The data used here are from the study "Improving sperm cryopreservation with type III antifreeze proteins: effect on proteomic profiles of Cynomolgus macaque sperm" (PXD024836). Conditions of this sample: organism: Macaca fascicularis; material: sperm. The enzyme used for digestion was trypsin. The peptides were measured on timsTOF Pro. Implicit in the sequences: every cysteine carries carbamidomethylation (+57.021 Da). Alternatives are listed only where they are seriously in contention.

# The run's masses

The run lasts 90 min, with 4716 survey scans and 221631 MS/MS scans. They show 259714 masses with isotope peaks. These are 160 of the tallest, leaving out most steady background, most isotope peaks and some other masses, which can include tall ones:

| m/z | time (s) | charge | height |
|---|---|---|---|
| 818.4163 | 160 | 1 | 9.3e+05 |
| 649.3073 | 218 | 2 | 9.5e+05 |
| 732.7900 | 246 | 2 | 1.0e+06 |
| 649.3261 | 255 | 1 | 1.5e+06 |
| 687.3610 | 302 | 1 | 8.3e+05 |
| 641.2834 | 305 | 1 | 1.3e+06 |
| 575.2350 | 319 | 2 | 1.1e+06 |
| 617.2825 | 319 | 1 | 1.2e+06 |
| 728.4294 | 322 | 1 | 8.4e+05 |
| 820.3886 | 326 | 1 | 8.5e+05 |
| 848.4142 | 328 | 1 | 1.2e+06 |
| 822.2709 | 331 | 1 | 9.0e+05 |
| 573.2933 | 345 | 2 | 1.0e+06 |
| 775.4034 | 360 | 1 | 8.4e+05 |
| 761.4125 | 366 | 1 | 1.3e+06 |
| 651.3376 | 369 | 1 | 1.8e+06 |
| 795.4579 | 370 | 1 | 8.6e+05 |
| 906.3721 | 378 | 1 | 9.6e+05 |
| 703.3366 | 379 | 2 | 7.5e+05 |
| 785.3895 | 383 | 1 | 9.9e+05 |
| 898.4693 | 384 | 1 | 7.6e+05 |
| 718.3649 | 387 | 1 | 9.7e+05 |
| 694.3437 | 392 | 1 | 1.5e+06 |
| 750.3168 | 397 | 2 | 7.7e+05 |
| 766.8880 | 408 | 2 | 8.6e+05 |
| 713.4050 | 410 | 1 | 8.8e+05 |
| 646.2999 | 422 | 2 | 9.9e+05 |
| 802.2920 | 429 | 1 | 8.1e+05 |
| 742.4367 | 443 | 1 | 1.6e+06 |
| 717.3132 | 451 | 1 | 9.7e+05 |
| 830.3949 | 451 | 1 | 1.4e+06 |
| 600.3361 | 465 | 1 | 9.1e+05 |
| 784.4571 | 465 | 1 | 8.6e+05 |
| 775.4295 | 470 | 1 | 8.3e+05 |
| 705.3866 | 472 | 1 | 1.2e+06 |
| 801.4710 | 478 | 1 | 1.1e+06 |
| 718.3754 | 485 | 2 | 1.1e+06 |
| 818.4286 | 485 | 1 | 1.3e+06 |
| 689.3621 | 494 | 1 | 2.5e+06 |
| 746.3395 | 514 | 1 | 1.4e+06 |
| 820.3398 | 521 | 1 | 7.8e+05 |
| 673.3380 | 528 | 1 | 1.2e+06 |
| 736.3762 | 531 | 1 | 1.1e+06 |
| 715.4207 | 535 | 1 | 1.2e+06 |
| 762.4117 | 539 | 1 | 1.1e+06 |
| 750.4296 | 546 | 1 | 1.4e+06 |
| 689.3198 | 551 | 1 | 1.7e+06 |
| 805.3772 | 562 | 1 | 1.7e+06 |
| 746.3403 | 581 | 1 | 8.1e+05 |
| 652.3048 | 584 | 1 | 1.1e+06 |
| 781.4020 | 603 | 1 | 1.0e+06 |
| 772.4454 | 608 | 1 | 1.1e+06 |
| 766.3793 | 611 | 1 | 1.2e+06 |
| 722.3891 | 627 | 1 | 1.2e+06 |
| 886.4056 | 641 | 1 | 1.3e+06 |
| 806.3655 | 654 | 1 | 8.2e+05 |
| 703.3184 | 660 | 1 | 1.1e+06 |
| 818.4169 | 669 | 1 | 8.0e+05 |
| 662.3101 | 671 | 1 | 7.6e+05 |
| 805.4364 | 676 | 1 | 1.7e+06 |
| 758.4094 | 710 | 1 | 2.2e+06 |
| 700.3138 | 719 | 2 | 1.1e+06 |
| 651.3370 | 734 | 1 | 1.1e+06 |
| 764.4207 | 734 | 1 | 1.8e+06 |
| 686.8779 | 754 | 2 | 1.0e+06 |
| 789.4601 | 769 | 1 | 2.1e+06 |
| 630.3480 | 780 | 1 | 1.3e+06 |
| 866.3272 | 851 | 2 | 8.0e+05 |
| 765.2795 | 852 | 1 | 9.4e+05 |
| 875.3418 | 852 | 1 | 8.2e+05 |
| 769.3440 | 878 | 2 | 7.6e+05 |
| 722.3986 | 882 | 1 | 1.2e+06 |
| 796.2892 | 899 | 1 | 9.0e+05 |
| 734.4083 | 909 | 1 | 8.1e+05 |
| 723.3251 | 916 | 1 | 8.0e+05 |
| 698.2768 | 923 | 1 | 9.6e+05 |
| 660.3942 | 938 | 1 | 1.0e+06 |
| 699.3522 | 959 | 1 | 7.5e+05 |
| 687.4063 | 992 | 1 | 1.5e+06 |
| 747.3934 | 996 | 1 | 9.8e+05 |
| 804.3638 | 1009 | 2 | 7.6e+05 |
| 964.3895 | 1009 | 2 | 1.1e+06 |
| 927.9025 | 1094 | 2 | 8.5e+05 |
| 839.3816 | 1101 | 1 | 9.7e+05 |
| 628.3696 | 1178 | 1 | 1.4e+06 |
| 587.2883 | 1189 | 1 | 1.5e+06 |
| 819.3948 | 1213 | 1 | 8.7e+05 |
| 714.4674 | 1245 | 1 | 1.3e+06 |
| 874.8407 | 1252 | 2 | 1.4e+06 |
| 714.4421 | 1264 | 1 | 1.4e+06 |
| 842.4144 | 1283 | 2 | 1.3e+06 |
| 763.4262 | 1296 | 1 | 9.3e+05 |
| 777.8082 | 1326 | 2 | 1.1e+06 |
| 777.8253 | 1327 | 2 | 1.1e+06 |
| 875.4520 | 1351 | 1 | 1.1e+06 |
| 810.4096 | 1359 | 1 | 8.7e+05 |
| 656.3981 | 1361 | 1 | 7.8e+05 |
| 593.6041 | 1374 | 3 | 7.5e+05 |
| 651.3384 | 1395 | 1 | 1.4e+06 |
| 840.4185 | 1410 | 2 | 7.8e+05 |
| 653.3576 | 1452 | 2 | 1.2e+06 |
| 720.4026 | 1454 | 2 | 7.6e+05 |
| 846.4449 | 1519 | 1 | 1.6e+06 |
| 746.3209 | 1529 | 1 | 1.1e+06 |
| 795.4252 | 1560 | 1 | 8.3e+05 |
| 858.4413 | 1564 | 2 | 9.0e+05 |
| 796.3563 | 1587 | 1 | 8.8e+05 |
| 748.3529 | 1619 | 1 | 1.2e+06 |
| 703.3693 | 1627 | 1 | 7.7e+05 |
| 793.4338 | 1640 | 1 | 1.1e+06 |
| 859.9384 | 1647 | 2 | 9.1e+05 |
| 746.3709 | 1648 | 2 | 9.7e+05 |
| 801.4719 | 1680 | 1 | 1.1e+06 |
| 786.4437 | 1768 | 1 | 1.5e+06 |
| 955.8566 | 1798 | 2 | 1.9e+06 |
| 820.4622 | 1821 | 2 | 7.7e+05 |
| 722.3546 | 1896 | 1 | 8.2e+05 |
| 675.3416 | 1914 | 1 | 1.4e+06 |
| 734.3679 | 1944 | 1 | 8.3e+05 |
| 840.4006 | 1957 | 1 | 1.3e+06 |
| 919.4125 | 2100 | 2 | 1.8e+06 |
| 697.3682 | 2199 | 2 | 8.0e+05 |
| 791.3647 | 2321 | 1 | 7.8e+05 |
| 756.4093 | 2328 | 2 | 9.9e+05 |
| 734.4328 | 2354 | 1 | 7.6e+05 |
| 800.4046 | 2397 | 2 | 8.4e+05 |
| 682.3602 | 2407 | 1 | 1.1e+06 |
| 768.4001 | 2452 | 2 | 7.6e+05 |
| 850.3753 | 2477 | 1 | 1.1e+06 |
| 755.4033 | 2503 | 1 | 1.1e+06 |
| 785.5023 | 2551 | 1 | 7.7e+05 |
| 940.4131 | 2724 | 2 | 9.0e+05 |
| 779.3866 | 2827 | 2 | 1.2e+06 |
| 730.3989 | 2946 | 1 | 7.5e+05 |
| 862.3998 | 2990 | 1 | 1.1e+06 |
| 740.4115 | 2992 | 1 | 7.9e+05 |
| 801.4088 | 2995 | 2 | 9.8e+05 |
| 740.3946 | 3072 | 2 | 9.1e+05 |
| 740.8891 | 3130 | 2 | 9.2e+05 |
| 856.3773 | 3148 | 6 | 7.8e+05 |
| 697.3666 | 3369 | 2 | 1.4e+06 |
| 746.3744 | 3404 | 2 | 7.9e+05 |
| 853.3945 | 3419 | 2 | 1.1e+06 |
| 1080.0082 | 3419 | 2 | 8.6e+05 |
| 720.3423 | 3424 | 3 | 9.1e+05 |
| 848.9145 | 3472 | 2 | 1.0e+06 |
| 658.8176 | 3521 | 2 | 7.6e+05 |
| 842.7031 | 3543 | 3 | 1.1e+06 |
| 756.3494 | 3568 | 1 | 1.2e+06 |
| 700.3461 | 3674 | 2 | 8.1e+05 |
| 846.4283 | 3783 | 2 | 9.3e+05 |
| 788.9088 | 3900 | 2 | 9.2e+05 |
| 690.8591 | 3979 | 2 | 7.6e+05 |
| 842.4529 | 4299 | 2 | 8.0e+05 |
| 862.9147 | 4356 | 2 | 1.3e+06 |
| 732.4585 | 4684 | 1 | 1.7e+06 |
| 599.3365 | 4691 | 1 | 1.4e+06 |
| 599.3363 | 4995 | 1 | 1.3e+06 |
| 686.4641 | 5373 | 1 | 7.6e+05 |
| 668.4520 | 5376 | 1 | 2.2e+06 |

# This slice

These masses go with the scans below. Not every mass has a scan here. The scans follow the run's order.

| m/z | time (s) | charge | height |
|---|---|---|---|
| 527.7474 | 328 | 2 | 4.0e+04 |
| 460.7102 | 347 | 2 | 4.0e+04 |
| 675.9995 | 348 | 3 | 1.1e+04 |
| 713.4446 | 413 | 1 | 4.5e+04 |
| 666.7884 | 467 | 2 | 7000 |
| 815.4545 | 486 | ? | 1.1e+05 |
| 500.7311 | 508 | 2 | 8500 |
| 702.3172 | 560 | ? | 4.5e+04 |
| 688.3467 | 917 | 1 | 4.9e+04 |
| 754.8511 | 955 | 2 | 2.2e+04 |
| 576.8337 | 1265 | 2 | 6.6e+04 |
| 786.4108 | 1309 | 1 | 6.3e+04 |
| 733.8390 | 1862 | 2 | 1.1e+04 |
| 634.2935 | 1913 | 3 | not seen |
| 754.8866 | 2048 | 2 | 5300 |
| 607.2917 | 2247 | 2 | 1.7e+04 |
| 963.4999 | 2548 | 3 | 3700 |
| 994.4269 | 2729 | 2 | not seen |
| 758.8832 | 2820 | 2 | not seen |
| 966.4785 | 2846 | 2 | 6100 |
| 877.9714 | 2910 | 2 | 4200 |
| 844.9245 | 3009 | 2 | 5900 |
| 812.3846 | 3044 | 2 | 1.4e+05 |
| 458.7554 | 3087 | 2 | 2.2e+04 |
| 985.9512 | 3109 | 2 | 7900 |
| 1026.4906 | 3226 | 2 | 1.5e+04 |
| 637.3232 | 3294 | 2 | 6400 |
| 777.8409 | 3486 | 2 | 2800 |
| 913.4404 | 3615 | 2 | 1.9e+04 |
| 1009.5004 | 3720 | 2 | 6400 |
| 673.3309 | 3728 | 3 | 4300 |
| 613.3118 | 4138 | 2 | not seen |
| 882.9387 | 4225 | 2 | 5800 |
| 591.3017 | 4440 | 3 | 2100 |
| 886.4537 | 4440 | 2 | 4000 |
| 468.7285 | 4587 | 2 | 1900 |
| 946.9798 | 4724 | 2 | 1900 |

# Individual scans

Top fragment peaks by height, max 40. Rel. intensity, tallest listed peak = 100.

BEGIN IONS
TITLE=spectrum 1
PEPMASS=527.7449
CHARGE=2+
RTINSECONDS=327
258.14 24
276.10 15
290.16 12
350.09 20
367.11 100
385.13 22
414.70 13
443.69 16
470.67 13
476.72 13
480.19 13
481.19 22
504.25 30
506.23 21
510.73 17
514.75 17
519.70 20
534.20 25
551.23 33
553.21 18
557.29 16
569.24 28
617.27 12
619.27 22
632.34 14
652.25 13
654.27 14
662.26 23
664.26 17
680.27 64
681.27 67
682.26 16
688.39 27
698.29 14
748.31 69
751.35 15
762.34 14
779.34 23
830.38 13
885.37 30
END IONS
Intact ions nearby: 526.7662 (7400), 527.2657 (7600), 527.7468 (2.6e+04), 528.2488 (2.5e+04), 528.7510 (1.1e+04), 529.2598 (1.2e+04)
Best hit: S[Dehydrated]HCIAEVEK
How sure: favoured, 80%
Peak annotations:
* 504.25 = y(4)
* 688.39 = y(6)
* 367.11 = b(3)
* 480.19 = b(4)
* 551.23 = b(5)
* 680.27 = b(6)
* 779.34 = b(7)
* 258.14 = y(2)-18
* 557.29 = y(5)-18
* 662.26 = b(6)-18

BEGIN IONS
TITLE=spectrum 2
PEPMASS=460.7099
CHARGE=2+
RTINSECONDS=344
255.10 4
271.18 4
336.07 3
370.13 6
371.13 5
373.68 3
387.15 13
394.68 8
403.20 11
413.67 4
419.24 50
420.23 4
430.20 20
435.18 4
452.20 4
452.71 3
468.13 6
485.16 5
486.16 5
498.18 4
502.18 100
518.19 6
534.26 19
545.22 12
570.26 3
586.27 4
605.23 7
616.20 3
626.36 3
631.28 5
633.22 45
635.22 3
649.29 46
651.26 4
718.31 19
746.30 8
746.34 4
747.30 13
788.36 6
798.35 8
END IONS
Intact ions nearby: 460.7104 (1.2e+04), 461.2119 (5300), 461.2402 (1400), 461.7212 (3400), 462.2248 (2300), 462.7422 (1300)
Best hit: DRDDMIR
How sure: secure, 99%
Peak annotations:
* 419.24 = y(3)
* 534.26 = y(4)
* 649.29 = y(5)
* 403.20 = y(6)^2
* 387.15 = b(3)
* 502.18 = b(4)
* 633.22 = b(5)
* 746.30 = b(6)
* 271.18 = y(2)-17
* 631.28 = y(5)-18
* 788.36 = y(6)-17
* 394.68 = y(6)-17^2
* 255.10 = b(2)-17
* 370.13 = b(3)-17
* 485.16 = b(4)-17
* 616.20 = b(5)-17
* 605.23 = a(5)
* 718.31 = a(6)
* 452.20 = prec-17^2
* 518.19 = int(RDDM)

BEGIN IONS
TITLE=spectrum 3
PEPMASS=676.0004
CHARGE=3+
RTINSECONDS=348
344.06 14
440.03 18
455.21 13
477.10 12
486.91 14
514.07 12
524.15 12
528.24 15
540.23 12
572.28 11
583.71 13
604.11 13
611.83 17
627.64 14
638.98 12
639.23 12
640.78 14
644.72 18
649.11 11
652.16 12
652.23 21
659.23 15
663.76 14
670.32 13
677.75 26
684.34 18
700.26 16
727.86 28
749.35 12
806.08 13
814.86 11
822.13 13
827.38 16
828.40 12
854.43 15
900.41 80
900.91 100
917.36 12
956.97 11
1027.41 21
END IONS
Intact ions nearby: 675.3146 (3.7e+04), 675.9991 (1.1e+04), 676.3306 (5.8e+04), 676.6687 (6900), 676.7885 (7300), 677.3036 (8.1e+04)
Best hit: ILEESSQEQKPEHASSVK
How sure: probable, 90%
Peak annotations:
* 854.43 = y(8)
* 684.34 = y(12)^2
* 727.86 = y(13)^2
* 900.41 = y(16)^2
* 956.97 = y(17)^2
* 572.28 = b(5)
* 827.38 = y(15)-17^2
* 670.32 = prec-17^3
* 900.91 = y(16)^2 M+1

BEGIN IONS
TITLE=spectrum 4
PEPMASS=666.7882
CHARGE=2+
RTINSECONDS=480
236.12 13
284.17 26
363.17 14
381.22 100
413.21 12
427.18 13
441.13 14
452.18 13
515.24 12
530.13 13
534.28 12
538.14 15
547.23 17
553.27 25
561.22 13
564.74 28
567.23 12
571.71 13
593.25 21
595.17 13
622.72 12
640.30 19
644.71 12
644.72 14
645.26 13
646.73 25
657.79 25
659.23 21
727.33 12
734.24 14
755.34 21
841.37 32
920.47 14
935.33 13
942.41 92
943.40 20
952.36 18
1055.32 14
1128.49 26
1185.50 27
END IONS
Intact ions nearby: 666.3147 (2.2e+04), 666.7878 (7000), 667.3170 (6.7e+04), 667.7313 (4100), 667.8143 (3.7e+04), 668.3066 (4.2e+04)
Best hit: FGGETSNSGDPHK
How sure: secure, 99%
Peak annotations:
* 284.17 = y(2)
* 381.22 = y(3)
* 553.27 = y(5)
* 640.30 = y(6)
* 841.37 = y(8)
* 942.41 = y(9)
* 1128.49 = y(11)
* 564.74 = y(11)^2
* 1185.50 = y(12)
* 593.25 = y(12)^2
* 952.36 = b(10)
* 561.22 = b(6)-18
* 935.33 = b(10)-17
* 657.79 = prec-18^2

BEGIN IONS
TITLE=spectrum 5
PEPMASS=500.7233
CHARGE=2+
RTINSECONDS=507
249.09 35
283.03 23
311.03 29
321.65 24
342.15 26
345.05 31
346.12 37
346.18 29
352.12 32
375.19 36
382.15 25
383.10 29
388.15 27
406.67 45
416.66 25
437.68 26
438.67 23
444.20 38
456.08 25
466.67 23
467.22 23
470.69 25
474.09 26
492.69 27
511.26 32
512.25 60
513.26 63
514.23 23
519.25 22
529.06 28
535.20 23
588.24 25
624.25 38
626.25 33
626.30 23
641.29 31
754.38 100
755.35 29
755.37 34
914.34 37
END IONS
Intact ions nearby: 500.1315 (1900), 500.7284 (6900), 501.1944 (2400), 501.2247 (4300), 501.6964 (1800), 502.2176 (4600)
Best hit: DMLEHGGNK
How sure: secure, 99%
Peak annotations:
* 375.19 = y(4)
* 512.25 = y(5)
* 641.29 = y(6)
* 754.38 = y(7)
* 626.25 = b(5)
* 342.15 = b(6)^2

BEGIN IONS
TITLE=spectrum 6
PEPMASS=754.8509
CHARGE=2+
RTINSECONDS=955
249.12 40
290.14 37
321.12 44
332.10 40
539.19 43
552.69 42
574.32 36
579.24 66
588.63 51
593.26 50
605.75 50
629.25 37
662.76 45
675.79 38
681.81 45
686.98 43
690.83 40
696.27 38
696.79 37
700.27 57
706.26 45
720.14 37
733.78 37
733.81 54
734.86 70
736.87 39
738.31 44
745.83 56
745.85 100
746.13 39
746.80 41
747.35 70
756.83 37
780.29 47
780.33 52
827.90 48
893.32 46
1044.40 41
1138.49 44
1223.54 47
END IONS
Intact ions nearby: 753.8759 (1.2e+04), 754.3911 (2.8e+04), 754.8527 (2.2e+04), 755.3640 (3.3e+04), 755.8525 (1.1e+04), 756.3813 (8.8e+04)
Best hit: unknown

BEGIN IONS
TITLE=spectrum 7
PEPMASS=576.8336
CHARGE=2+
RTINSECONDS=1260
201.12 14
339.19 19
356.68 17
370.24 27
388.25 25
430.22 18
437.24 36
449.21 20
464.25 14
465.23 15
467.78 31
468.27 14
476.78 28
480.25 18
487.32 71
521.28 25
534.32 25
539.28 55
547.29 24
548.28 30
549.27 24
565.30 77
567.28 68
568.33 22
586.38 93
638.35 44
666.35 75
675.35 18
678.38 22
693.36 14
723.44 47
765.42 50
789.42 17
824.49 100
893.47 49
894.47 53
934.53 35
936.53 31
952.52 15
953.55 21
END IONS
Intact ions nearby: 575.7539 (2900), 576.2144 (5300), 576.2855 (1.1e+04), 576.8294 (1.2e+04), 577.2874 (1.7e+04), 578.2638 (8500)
Best hit: SLQTHVVQLK
How sure: secure, 99%
Peak annotations:
* 388.25 = y(3)
* 487.32 = y(4)
* 586.38 = y(5)
* 723.44 = y(6)
* 824.49 = y(7)
* 476.78 = y(8)^2
* 430.22 = b(4)
* 567.28 = b(5)
* 666.35 = b(6)
* 765.42 = b(7)
* 893.47 = b(8)
* 370.24 = y(3)-18
* 934.53 = y(8)-18
* 467.78 = y(8)-18^2
* 468.27 = y(8)-17^2
* 549.27 = b(5)-18
* 539.28 = a(5)
* 568.33 = prec-17^2
* 437.24 = int(THVV)
* 464.25 = int(HVVQ)
* 480.25 = int(LQTH)
* 894.47 = b(8) M+1

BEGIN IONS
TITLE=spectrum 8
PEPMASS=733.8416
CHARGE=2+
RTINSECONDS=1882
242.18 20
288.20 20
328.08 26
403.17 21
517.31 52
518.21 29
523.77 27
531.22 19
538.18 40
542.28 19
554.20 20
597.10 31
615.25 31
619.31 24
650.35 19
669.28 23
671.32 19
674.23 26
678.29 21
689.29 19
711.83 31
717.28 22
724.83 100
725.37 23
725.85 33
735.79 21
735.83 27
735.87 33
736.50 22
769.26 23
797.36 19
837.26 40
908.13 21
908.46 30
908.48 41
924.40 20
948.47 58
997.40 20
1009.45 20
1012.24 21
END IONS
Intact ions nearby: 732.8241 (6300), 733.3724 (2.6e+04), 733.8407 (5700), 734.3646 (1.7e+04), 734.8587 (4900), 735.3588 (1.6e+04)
Best hit: EEYHDLYTLQR
How sure: uncertain, 40%
Peak annotations:
* 517.31 = y(4)
* 908.48 = y(7)
* 674.23 = b(5)
* 724.83 = prec-18^2

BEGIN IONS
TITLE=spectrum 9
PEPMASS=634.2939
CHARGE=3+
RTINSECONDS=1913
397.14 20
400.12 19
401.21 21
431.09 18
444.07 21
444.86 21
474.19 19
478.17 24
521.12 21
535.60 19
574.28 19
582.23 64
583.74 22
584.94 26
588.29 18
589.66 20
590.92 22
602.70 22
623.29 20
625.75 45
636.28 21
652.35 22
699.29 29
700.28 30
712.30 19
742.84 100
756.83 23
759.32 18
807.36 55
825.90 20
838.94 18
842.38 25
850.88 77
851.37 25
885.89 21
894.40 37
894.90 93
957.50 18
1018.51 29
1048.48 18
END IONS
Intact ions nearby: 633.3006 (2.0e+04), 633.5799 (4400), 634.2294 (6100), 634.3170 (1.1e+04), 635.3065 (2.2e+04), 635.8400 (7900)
Best hit: LSSEGGSHEHDINFLMK
How sure: probable, 90%
Peak annotations:
* 652.35 = y(5)
* 742.84 = y(13)^2
* 807.36 = y(14)^2
* 850.88 = y(15)^2
* 894.40 = y(16)^2
* 842.38 = y(15)-17^2
* 885.89 = y(16)-17^2

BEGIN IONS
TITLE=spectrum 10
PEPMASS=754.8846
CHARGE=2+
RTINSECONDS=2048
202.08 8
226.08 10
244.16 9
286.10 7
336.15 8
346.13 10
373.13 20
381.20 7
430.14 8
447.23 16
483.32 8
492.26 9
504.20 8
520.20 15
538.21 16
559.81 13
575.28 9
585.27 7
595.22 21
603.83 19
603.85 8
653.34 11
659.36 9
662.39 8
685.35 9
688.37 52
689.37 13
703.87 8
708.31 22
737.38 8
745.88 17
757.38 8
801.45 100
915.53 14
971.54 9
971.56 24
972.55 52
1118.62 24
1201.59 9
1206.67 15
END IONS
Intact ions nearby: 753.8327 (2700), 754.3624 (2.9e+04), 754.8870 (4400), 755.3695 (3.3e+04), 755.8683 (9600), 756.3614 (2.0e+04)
Best hit: SSESFGIIIQHYK
How sure: secure, 99%
Peak annotations:
* 447.23 = y(3)
* 575.28 = y(4)
* 688.37 = y(5)
* 801.45 = y(6)
* 971.56 = y(8)
* 1118.62 = y(9)
* 559.81 = y(9)^2
* 538.21 = b(5)
* 595.22 = b(6)
* 708.31 = b(7)
* 286.10 = b(3)-18
* 373.13 = b(4)-18
* 520.20 = b(5)-18
* 745.88 = prec-18^2

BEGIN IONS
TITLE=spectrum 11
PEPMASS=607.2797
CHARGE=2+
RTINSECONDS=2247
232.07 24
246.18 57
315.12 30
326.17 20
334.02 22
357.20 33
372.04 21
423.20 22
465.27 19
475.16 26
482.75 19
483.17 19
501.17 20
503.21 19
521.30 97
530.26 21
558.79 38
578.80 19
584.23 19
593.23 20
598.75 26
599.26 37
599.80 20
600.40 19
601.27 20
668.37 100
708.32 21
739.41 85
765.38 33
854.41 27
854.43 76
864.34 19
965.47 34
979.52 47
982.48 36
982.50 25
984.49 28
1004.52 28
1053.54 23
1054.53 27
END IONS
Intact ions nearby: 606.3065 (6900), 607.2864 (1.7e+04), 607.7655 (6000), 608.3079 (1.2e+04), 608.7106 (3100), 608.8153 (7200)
Best hit: CAQDAFFQVK
How sure: secure, 99%
Peak annotations:
* 246.18 = y(2)
* 521.30 = y(4)
* 668.37 = y(5)
* 739.41 = y(6)
* 854.43 = y(7)
* 982.50 = y(8)
* 1053.54 = y(9)
* 232.07 = b(2)
* 475.16 = b(4)
* 357.20 = y(3)-17
* 326.17 = y(5)-17^2
* 965.47 = y(8)-17
* 482.75 = y(8)-18^2
* 423.20 = int(FFQ)

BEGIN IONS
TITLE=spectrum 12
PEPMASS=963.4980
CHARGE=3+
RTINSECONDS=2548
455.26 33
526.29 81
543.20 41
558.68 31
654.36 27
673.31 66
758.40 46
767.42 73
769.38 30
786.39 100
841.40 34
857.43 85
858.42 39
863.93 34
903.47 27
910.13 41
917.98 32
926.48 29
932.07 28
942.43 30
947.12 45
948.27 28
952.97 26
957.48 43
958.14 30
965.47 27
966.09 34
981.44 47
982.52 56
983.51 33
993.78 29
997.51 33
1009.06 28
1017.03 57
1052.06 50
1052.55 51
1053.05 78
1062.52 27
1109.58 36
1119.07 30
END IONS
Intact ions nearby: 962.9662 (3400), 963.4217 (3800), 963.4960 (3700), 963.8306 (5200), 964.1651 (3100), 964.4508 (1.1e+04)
Best hit: VVSQSSIYSQTENLIAGKSQIQAPNPK as its M+1 isotope
How sure: outside chance, 20%
Alternative assignments: VVSQSSIYSQTEN[Deamidated]LIAGKSQIQAPNPK [outside chance, 15%]; VVSQSSIYSQ[Deamidated]TENLIAGKSQIQAPNPK [outside chance, 10%]; VVSQ[Deamidated]SSIYSQTENLIAGKSQIQAPNPK [outside chance, 10%]
Peak annotations, taking the likeliest candidate:
* 455.26 = y(4)
* 526.29 = y(5)
* 654.36 = y(6)
* 982.52 = y(9)
* 1062.52 = b(10)-17
* 1052.55 = b(20)-17^2
* 957.48 = prec-17^3
* 1053.05 = b(20)-17^2 M+1

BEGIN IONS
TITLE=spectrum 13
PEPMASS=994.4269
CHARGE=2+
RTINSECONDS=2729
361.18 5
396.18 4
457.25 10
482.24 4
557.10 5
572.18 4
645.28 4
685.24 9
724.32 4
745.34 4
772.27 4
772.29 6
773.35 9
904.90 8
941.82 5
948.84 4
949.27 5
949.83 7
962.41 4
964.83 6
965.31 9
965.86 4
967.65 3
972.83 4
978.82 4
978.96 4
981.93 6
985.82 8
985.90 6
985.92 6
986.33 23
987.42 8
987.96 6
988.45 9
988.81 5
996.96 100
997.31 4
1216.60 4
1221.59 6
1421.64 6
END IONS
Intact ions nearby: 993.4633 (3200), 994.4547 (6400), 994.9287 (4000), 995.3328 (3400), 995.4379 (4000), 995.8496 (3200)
Best hit: CCHGGLSPDLQSMEQIR
How sure: uncertain, 55%
Peak annotations:
* 1216.60 = y(10)
* 572.18 = b(5)
* 685.24 = b(6)
* 772.29 = b(7)
* 985.92 = prec-17^2

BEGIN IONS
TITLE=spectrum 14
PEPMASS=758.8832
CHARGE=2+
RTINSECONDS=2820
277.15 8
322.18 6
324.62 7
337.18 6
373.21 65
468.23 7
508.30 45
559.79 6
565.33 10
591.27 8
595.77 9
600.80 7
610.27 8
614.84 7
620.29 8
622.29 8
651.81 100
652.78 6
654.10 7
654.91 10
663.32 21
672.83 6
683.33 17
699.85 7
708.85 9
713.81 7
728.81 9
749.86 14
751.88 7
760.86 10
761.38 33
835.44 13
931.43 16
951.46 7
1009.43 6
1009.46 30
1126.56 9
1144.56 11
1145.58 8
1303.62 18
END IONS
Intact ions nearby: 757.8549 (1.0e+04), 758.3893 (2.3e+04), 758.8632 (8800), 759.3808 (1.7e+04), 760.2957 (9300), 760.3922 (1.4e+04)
Best hit: unassigned

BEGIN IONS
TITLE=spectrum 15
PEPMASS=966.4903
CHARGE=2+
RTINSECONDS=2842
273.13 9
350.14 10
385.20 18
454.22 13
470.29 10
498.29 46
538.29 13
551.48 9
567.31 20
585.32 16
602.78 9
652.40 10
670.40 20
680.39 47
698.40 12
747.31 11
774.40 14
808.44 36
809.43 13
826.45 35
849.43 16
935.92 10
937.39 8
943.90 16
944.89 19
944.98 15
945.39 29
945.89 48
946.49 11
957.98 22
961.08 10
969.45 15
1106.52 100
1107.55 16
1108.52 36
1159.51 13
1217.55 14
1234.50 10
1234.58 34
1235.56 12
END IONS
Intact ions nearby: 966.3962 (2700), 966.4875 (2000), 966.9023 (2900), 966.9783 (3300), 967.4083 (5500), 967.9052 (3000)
Best hit: LGDVISIQPCPDVK[Carbamyl]YGK
How sure: uncertain, 40%
Peak annotations:
* 538.29 = y(4)
* 849.43 = y(7)
* 1106.52 = y(9)
* 1234.58 = y(10)
* 774.40 = y(13)^2
* 385.20 = b(4)
* 498.29 = b(5)
* 585.32 = b(6)
* 698.40 = b(7)
* 826.45 = b(8)
* 1217.55 = y(10)-17
* 567.31 = b(6)-18
* 680.39 = b(7)-18
* 808.44 = b(8)-18
* 809.43 = b(8)-17
* 470.29 = a(5)
* 957.98 = prec-17^2

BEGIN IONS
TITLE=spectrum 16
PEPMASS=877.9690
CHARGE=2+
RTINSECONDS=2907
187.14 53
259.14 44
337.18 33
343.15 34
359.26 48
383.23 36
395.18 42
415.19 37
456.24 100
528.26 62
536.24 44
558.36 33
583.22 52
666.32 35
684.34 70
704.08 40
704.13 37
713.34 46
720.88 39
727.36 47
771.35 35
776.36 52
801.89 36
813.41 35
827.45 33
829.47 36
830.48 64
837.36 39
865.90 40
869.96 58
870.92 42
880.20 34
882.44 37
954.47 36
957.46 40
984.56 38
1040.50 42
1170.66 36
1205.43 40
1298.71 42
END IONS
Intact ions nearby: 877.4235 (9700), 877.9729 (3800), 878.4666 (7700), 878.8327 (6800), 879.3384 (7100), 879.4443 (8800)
Best hit: unknown

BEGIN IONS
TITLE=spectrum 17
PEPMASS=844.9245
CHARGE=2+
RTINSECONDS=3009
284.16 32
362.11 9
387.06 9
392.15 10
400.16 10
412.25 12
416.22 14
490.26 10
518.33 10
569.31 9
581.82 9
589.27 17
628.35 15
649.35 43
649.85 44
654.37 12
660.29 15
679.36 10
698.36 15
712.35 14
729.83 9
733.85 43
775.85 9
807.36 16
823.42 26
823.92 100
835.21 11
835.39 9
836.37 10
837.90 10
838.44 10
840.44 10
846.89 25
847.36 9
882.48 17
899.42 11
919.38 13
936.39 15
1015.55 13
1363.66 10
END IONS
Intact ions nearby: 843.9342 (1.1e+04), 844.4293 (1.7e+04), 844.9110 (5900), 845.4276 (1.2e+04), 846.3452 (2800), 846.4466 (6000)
Best hit: FEDPK[Carbamyl]FEVIEKPPA
How sure: uncertain, 40%
Peak annotations:
* 284.16 = y(3)
* 412.25 = y(4)
* 654.37 = y(6)
* 882.48 = y(8)
* 649.35 = y(11)^2
* 660.29 = b(5)
* 807.36 = b(6)
* 936.39 = b(7)
* 698.36 = y(12)-17^2
* 919.38 = b(7)-17
* 649.85 = y(11)^2 M+1

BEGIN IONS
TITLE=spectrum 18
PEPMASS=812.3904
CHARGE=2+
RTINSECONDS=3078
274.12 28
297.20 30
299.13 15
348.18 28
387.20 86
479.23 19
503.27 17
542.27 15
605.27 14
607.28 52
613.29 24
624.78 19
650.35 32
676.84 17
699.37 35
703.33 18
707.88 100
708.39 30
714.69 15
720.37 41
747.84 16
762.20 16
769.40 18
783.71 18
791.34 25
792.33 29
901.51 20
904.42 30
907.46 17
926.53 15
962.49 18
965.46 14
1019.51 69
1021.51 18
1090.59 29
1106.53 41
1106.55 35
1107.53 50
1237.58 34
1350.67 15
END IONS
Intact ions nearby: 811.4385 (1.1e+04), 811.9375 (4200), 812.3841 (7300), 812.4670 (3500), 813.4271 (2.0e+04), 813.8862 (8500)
Best hit: LCLMSGEIIQMNSK
How sure: secure, 99%
Peak annotations:
* 348.18 = y(3)
* 479.23 = y(4)
* 607.28 = y(5)
* 720.37 = y(6)
* 962.49 = y(8)
* 1019.51 = y(9)
* 1106.55 = y(10)
* 1237.58 = y(11)
* 1350.67 = y(12)
* 274.12 = b(2)
* 387.20 = b(3)
* 605.27 = b(5)
* 791.34 = b(7)
* 904.42 = b(8)
* 703.33 = y(6)-17

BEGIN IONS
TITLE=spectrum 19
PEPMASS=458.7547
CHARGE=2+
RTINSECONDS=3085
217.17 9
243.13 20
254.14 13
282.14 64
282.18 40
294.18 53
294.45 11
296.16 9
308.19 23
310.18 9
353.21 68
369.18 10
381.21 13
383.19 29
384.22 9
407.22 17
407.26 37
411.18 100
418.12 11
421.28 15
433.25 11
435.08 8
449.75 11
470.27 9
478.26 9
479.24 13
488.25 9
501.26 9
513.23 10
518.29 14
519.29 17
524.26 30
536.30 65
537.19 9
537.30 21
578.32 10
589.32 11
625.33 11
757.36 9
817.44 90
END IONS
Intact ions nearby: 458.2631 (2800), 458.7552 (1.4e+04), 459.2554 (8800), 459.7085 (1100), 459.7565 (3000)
Best hit: VN[Ammonia-loss]LAELFK
How sure: favoured, 70%
Peak annotations:
* 294.18 = y(2)
* 407.26 = y(3)
* 536.30 = y(4)
* 817.44 = y(7)
* 310.18 = b(3)
* 381.21 = b(4)
* 518.29 = y(4)-18
* 282.18 = a(3)
* 353.21 = a(4)
* 449.75 = prec-18^2
* 282.14 = int(N[Ammonia-loss]LA)
* 411.18 = int(N[Ammonia-loss]LAE)

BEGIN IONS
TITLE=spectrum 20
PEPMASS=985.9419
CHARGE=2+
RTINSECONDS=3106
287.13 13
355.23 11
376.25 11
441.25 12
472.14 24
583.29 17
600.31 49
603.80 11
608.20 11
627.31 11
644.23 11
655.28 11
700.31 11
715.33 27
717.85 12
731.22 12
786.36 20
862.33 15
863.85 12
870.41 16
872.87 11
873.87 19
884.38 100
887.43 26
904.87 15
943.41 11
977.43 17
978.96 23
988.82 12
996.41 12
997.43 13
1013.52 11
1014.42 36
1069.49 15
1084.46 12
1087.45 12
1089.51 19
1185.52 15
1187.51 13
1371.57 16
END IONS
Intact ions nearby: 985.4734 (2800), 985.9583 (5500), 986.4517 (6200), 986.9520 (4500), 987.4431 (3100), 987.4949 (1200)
Best hit: LIQNMDATAEPCADFFK
How sure: secure, 99%
Peak annotations:
* 441.25 = y(3)
* 627.31 = y(5)
* 884.38 = y(7)
* 1084.46 = y(9)
* 1185.52 = y(10)
* 1371.57 = y(12)
* 872.87 = y(15)^2
* 355.23 = b(3)
* 600.31 = b(5)
* 715.33 = b(6)
* 786.36 = b(7)
* 887.43 = b(8)
* 996.41 = y(8)-17
* 863.85 = y(15)-18^2
* 583.29 = b(5)-17
* 870.41 = b(8)-17
* 1069.49 = b(10)-18
* 977.43 = prec-17^2

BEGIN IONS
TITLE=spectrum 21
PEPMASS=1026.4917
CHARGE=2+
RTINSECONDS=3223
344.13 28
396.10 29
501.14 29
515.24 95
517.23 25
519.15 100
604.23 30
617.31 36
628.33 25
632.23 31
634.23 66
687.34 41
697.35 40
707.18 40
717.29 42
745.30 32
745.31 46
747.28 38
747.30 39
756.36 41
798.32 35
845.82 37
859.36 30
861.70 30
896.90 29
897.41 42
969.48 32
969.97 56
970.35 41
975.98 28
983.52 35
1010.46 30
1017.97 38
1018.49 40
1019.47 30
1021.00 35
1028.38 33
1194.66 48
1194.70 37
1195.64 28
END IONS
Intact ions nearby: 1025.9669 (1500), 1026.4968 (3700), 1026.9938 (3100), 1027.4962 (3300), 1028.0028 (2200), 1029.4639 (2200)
Best hit: DCQDLLNPNLLAGIHCAK
How sure: favoured, 75%
Peak annotations:
* 515.24 = y(4)
* 628.33 = y(5)
* 519.15 = b(4)
* 632.23 = b(5)
* 745.31 = b(6)
* 859.36 = b(7)
* 501.14 = b(4)-18
* 1017.97 = prec-17^2

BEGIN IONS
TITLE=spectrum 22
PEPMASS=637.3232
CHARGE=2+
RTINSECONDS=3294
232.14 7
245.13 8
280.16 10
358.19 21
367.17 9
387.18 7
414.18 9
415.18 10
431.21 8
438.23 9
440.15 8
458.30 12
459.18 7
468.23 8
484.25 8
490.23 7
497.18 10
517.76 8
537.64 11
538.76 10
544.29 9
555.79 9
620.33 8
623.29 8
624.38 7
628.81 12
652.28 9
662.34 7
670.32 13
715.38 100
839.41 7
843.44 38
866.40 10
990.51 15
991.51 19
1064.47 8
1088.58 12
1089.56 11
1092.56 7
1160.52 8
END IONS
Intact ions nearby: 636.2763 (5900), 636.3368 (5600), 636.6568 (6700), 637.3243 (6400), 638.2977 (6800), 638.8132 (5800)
Best hit: WPFQPCLIGR
How sure: secure, 99%
Peak annotations:
* 232.14 = y(2)
* 458.30 = y(4)
* 715.38 = y(6)
* 358.19 = y(6)^2
* 843.44 = y(7)
* 990.51 = y(8)
* 544.29 = y(9)^2
* 431.21 = b(3)
* 628.81 = prec-17^2
* 484.25 = int(PCLI)

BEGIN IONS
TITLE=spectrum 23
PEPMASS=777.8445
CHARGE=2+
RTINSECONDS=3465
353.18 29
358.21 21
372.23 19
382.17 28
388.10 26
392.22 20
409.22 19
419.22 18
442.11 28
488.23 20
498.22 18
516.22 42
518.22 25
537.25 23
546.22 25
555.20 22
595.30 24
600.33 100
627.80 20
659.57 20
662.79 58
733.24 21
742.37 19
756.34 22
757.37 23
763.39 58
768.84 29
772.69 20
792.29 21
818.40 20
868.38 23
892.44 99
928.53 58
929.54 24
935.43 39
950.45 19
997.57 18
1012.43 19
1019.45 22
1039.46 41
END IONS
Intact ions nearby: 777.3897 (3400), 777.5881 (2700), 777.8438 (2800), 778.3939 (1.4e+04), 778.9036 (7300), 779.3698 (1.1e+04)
Best hit: GEDTLM[Oxidation]EYLENPK
How sure: probable, 85%
Peak annotations:
* 358.21 = y(3)
* 600.33 = y(5)
* 763.39 = y(6)
* 892.44 = y(7)
* 1039.46 = y(8)
* 516.22 = b(5)
* 792.29 = b(7)
* 498.22 = b(5)-18
* 488.23 = a(5)
* 768.84 = prec-18^2

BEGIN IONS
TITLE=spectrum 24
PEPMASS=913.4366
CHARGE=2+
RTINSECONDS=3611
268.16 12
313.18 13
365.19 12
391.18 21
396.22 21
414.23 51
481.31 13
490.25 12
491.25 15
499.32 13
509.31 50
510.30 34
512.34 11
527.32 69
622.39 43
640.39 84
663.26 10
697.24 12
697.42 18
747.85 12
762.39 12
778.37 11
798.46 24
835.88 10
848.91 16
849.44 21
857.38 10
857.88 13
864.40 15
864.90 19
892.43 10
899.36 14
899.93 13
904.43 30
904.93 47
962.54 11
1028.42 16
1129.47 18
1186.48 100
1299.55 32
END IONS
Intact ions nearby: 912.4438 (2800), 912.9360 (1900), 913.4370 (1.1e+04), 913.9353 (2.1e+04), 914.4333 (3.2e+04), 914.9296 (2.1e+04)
Best hit: AQLTLLGTEMDYVEDK
How sure: secure, 99%
Peak annotations:
* 391.18 = y(3)
* 490.25 = y(4)
* 899.36 = y(7)
* 1028.42 = y(8)
* 1129.47 = y(9)
* 1186.48 = y(10)
* 1299.55 = y(11)
* 313.18 = b(3)
* 414.23 = b(4)
* 527.32 = b(5)
* 640.39 = b(6)
* 697.42 = b(7)
* 798.46 = b(8)
* 396.22 = b(4)-18
* 509.31 = b(5)-18
* 622.39 = b(6)-18
* 499.32 = a(5)
* 904.43 = prec-18^2
* 904.93 = prec-17^2

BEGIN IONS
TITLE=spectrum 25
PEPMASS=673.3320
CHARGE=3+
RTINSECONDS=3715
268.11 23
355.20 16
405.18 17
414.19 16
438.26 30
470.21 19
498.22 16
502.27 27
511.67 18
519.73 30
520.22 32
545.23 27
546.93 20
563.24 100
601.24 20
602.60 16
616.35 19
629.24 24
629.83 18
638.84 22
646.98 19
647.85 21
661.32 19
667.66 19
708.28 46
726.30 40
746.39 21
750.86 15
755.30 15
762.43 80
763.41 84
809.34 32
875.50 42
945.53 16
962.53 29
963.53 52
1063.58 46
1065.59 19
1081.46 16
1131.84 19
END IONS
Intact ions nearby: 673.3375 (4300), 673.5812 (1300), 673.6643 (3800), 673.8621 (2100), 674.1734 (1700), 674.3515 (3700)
Best hit: PSGGYTYTQTSIFLFHAK
How sure: probable, 90%
Peak annotations:
* 355.20 = y(3)
* 502.27 = y(4)
* 762.43 = y(6)
* 875.50 = y(7)
* 438.26 = y(7)^2
* 962.53 = y(8)
* 1063.58 = y(9)
* 563.24 = b(6)
* 726.30 = b(7)
* 945.53 = y(8)-17
* 545.23 = b(6)-18
* 708.28 = b(7)-18
* 809.34 = b(8)-18
* 667.66 = prec-17^3

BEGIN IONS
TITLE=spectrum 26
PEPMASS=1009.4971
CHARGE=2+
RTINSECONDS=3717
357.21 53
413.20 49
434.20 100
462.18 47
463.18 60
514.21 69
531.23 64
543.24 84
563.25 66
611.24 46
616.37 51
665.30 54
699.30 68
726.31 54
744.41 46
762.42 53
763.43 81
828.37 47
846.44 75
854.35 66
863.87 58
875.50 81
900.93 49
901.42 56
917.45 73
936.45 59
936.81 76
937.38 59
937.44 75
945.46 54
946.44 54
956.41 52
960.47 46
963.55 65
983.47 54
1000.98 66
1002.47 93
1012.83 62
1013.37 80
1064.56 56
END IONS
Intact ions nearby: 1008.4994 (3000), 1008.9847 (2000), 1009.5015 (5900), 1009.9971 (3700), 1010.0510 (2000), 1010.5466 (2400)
The same neutral mass as scan 25, in a different charge state and at about the same time. Recurring here: that scan's b(6), b(7), y(6) and y(7).
Best hit: PSGGYTYTQTSIFLFHAK
How sure: uncertain, 60%
Peak annotations:
* 762.42 = y(6)
* 875.50 = y(7)
* 917.45 = y(16)^2
* 563.25 = b(6)
* 726.31 = b(7)
* 900.93 = b(16)^2
* 936.45 = b(17)^2
* 937.38 = b(9)-18
* 1000.98 = prec-17^2

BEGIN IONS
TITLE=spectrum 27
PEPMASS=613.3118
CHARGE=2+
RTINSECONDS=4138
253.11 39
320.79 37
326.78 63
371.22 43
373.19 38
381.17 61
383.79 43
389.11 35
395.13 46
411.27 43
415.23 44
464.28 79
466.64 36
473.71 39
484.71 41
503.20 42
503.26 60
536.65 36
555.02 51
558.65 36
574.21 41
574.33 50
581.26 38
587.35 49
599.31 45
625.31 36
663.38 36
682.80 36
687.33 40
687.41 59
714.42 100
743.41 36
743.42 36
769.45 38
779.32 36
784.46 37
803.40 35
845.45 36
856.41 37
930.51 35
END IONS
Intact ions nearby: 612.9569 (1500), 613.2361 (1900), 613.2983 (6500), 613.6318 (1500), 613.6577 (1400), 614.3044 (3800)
Best hit: YLGPAVLMQAY
How sure: uncertain, 40%
Peak annotations:
* 381.17 = y(3)
* 625.31 = y(5)
* 714.42 = b(7)
* 845.45 = b(8)

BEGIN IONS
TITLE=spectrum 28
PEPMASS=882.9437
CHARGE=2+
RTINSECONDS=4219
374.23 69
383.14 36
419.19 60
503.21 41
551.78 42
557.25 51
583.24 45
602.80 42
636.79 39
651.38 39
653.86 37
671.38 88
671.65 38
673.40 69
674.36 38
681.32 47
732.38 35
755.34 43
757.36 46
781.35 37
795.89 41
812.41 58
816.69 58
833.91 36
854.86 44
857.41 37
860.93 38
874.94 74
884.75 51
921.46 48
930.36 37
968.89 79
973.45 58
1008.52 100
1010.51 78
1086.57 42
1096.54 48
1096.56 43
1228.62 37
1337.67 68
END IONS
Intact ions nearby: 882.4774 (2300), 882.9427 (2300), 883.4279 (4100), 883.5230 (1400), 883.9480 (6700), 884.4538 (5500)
Best hit: QDALELSSFQNIIMR
How sure: uncertain, 60%
Peak annotations:
* 1008.52 = y(8)
* 1337.67 = y(11)
* 557.25 = b(5)
* 757.36 = b(7)
* 973.45 = b(9)-18

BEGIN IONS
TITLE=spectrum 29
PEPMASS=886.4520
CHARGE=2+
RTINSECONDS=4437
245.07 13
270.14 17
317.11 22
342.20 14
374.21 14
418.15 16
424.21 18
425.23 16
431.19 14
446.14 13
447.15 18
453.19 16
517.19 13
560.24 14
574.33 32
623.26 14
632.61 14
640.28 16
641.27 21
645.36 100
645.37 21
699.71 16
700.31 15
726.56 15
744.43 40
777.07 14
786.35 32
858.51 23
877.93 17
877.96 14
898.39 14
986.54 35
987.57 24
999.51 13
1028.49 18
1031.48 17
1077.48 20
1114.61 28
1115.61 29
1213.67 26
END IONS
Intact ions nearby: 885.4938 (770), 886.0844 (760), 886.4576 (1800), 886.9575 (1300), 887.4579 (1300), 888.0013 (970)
Best hit: SNDEIVQELVASIQAR
How sure: secure, 99%
Peak annotations:
* 374.21 = y(3)
* 574.33 = y(5)
* 645.37 = y(6)
* 744.43 = y(7)
* 986.54 = y(9)
* 1114.61 = y(10)
* 1213.67 = y(11)
* 317.11 = b(3)
* 446.14 = b(4)
* 786.35 = b(7)
* 1028.49 = b(9)
* 640.28 = b(6)-18
* 641.27 = b(6)-17
* 898.39 = b(8)-17
* 877.96 = prec-17^2
* 1115.61 = y(10) M+1

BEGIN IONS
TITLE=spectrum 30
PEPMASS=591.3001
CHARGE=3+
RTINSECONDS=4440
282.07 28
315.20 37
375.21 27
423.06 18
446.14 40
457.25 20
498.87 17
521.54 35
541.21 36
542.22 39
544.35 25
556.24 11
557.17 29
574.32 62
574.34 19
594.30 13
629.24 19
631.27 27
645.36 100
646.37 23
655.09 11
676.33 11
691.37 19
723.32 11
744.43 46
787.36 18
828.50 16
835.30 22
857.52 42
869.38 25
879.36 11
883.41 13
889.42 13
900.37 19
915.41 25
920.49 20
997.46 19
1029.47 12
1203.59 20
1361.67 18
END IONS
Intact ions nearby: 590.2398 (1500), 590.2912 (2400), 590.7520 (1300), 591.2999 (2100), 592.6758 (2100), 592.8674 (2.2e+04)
Same neutral mass as scan 29, in a different charge state and at about the same time. The peaks in common include that scan's b(4), y(5) and y(7).
Best hit: SNDEIVQELVASIQAR
How sure: probable, 90%
Peak annotations:
* 574.34 = y(5)
* 645.36 = y(6)
* 744.43 = y(7)
* 857.52 = y(8)
* 446.14 = b(4)
* 915.41 = b(8)
* 542.22 = b(5)-17

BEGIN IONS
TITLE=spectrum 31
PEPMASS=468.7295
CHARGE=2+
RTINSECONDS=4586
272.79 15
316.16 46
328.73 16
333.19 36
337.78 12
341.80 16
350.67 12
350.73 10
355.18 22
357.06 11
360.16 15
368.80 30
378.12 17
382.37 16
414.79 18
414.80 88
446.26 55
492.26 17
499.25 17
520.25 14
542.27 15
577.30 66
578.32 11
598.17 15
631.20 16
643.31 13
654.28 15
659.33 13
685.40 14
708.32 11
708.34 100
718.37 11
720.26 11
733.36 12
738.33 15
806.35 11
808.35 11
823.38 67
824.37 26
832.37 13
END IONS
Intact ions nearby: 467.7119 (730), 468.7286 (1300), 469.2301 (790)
Best hit: LDMMLTGR
How sure: secure, 99%
Peak annotations:
* 333.19 = y(3)
* 446.26 = y(4)
* 577.30 = y(5)
* 708.34 = y(6)
* 823.38 = y(7)
* 360.16 = b(3)
* 316.16 = y(3)-17
* 806.35 = y(7)-17

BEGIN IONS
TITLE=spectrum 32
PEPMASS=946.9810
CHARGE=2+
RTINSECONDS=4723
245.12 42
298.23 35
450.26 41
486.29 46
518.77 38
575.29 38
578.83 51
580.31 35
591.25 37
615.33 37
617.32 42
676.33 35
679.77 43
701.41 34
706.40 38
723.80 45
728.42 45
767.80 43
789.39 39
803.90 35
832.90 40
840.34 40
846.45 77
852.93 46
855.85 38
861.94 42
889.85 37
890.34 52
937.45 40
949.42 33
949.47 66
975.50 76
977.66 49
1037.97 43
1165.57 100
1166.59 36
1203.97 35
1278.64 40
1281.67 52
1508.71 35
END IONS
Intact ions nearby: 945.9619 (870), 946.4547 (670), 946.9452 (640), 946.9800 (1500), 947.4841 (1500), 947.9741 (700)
Best hit: unidentified

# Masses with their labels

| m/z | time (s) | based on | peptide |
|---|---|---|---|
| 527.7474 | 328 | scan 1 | S[Dehydrated]HCIAEVEK (uncertain) |
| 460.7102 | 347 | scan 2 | DRDDMIR |
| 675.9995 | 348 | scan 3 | ILEESSQEQKPEHASSVK |
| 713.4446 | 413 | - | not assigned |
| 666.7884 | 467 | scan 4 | FGGETSNSGDPHK |
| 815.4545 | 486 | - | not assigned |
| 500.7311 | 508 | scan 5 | DMLEHGGNK |
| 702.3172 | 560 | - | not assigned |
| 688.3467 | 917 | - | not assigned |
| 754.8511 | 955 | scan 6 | not assigned |
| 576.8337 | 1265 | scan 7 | SLQTHVVQLK |
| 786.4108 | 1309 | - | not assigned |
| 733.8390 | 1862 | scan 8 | EEYHDLYTLQR (only a guess) |
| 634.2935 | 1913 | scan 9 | LSSEGGSHEHDINFLMK |
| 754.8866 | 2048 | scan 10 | SSESFGIIIQHYK |
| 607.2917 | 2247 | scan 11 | CAQDAFFQVK |
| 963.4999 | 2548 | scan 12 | VVSQSSIYSQTENLIAGKSQIQAPNPK as its M+1 isotope (only a guess) |
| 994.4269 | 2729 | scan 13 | CCHGGLSPDLQSMEQIR (uncertain) |
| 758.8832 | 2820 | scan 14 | not assigned |
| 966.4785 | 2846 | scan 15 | LGDVISIQPCPDVK[Carbamyl]YGK (only a guess) |
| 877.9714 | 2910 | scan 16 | not assigned |
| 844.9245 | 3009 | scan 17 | FEDPK[Carbamyl]FEVIEKPPA (only a guess) |
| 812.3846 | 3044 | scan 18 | LCLMSGEIIQMNSK |
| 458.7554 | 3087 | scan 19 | VN[Ammonia-loss]LAELFK (uncertain) |
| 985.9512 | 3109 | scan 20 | LIQNMDATAEPCADFFK |
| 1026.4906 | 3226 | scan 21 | DCQDLLNPNLLAGIHCAK (uncertain) |
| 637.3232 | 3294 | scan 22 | WPFQPCLIGR |
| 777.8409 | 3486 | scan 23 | GEDTLM[Oxidation]EYLENPK |
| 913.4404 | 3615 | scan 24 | AQLTLLGTEMDYVEDK |
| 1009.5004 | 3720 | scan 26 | PSGGYTYTQTSIFLFHAK (uncertain) |
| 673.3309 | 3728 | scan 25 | PSGGYTYTQTSIFLFHAK |
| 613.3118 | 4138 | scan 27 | YLGPAVLMQAY (only a guess) |
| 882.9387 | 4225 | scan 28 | QDALELSSFQNIIMR (uncertain) |
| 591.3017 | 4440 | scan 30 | SNDEIVQELVASIQAR |
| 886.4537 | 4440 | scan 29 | SNDEIVQELVASIQAR |
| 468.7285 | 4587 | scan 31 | LDMMLTGR |
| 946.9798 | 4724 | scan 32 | not assigned |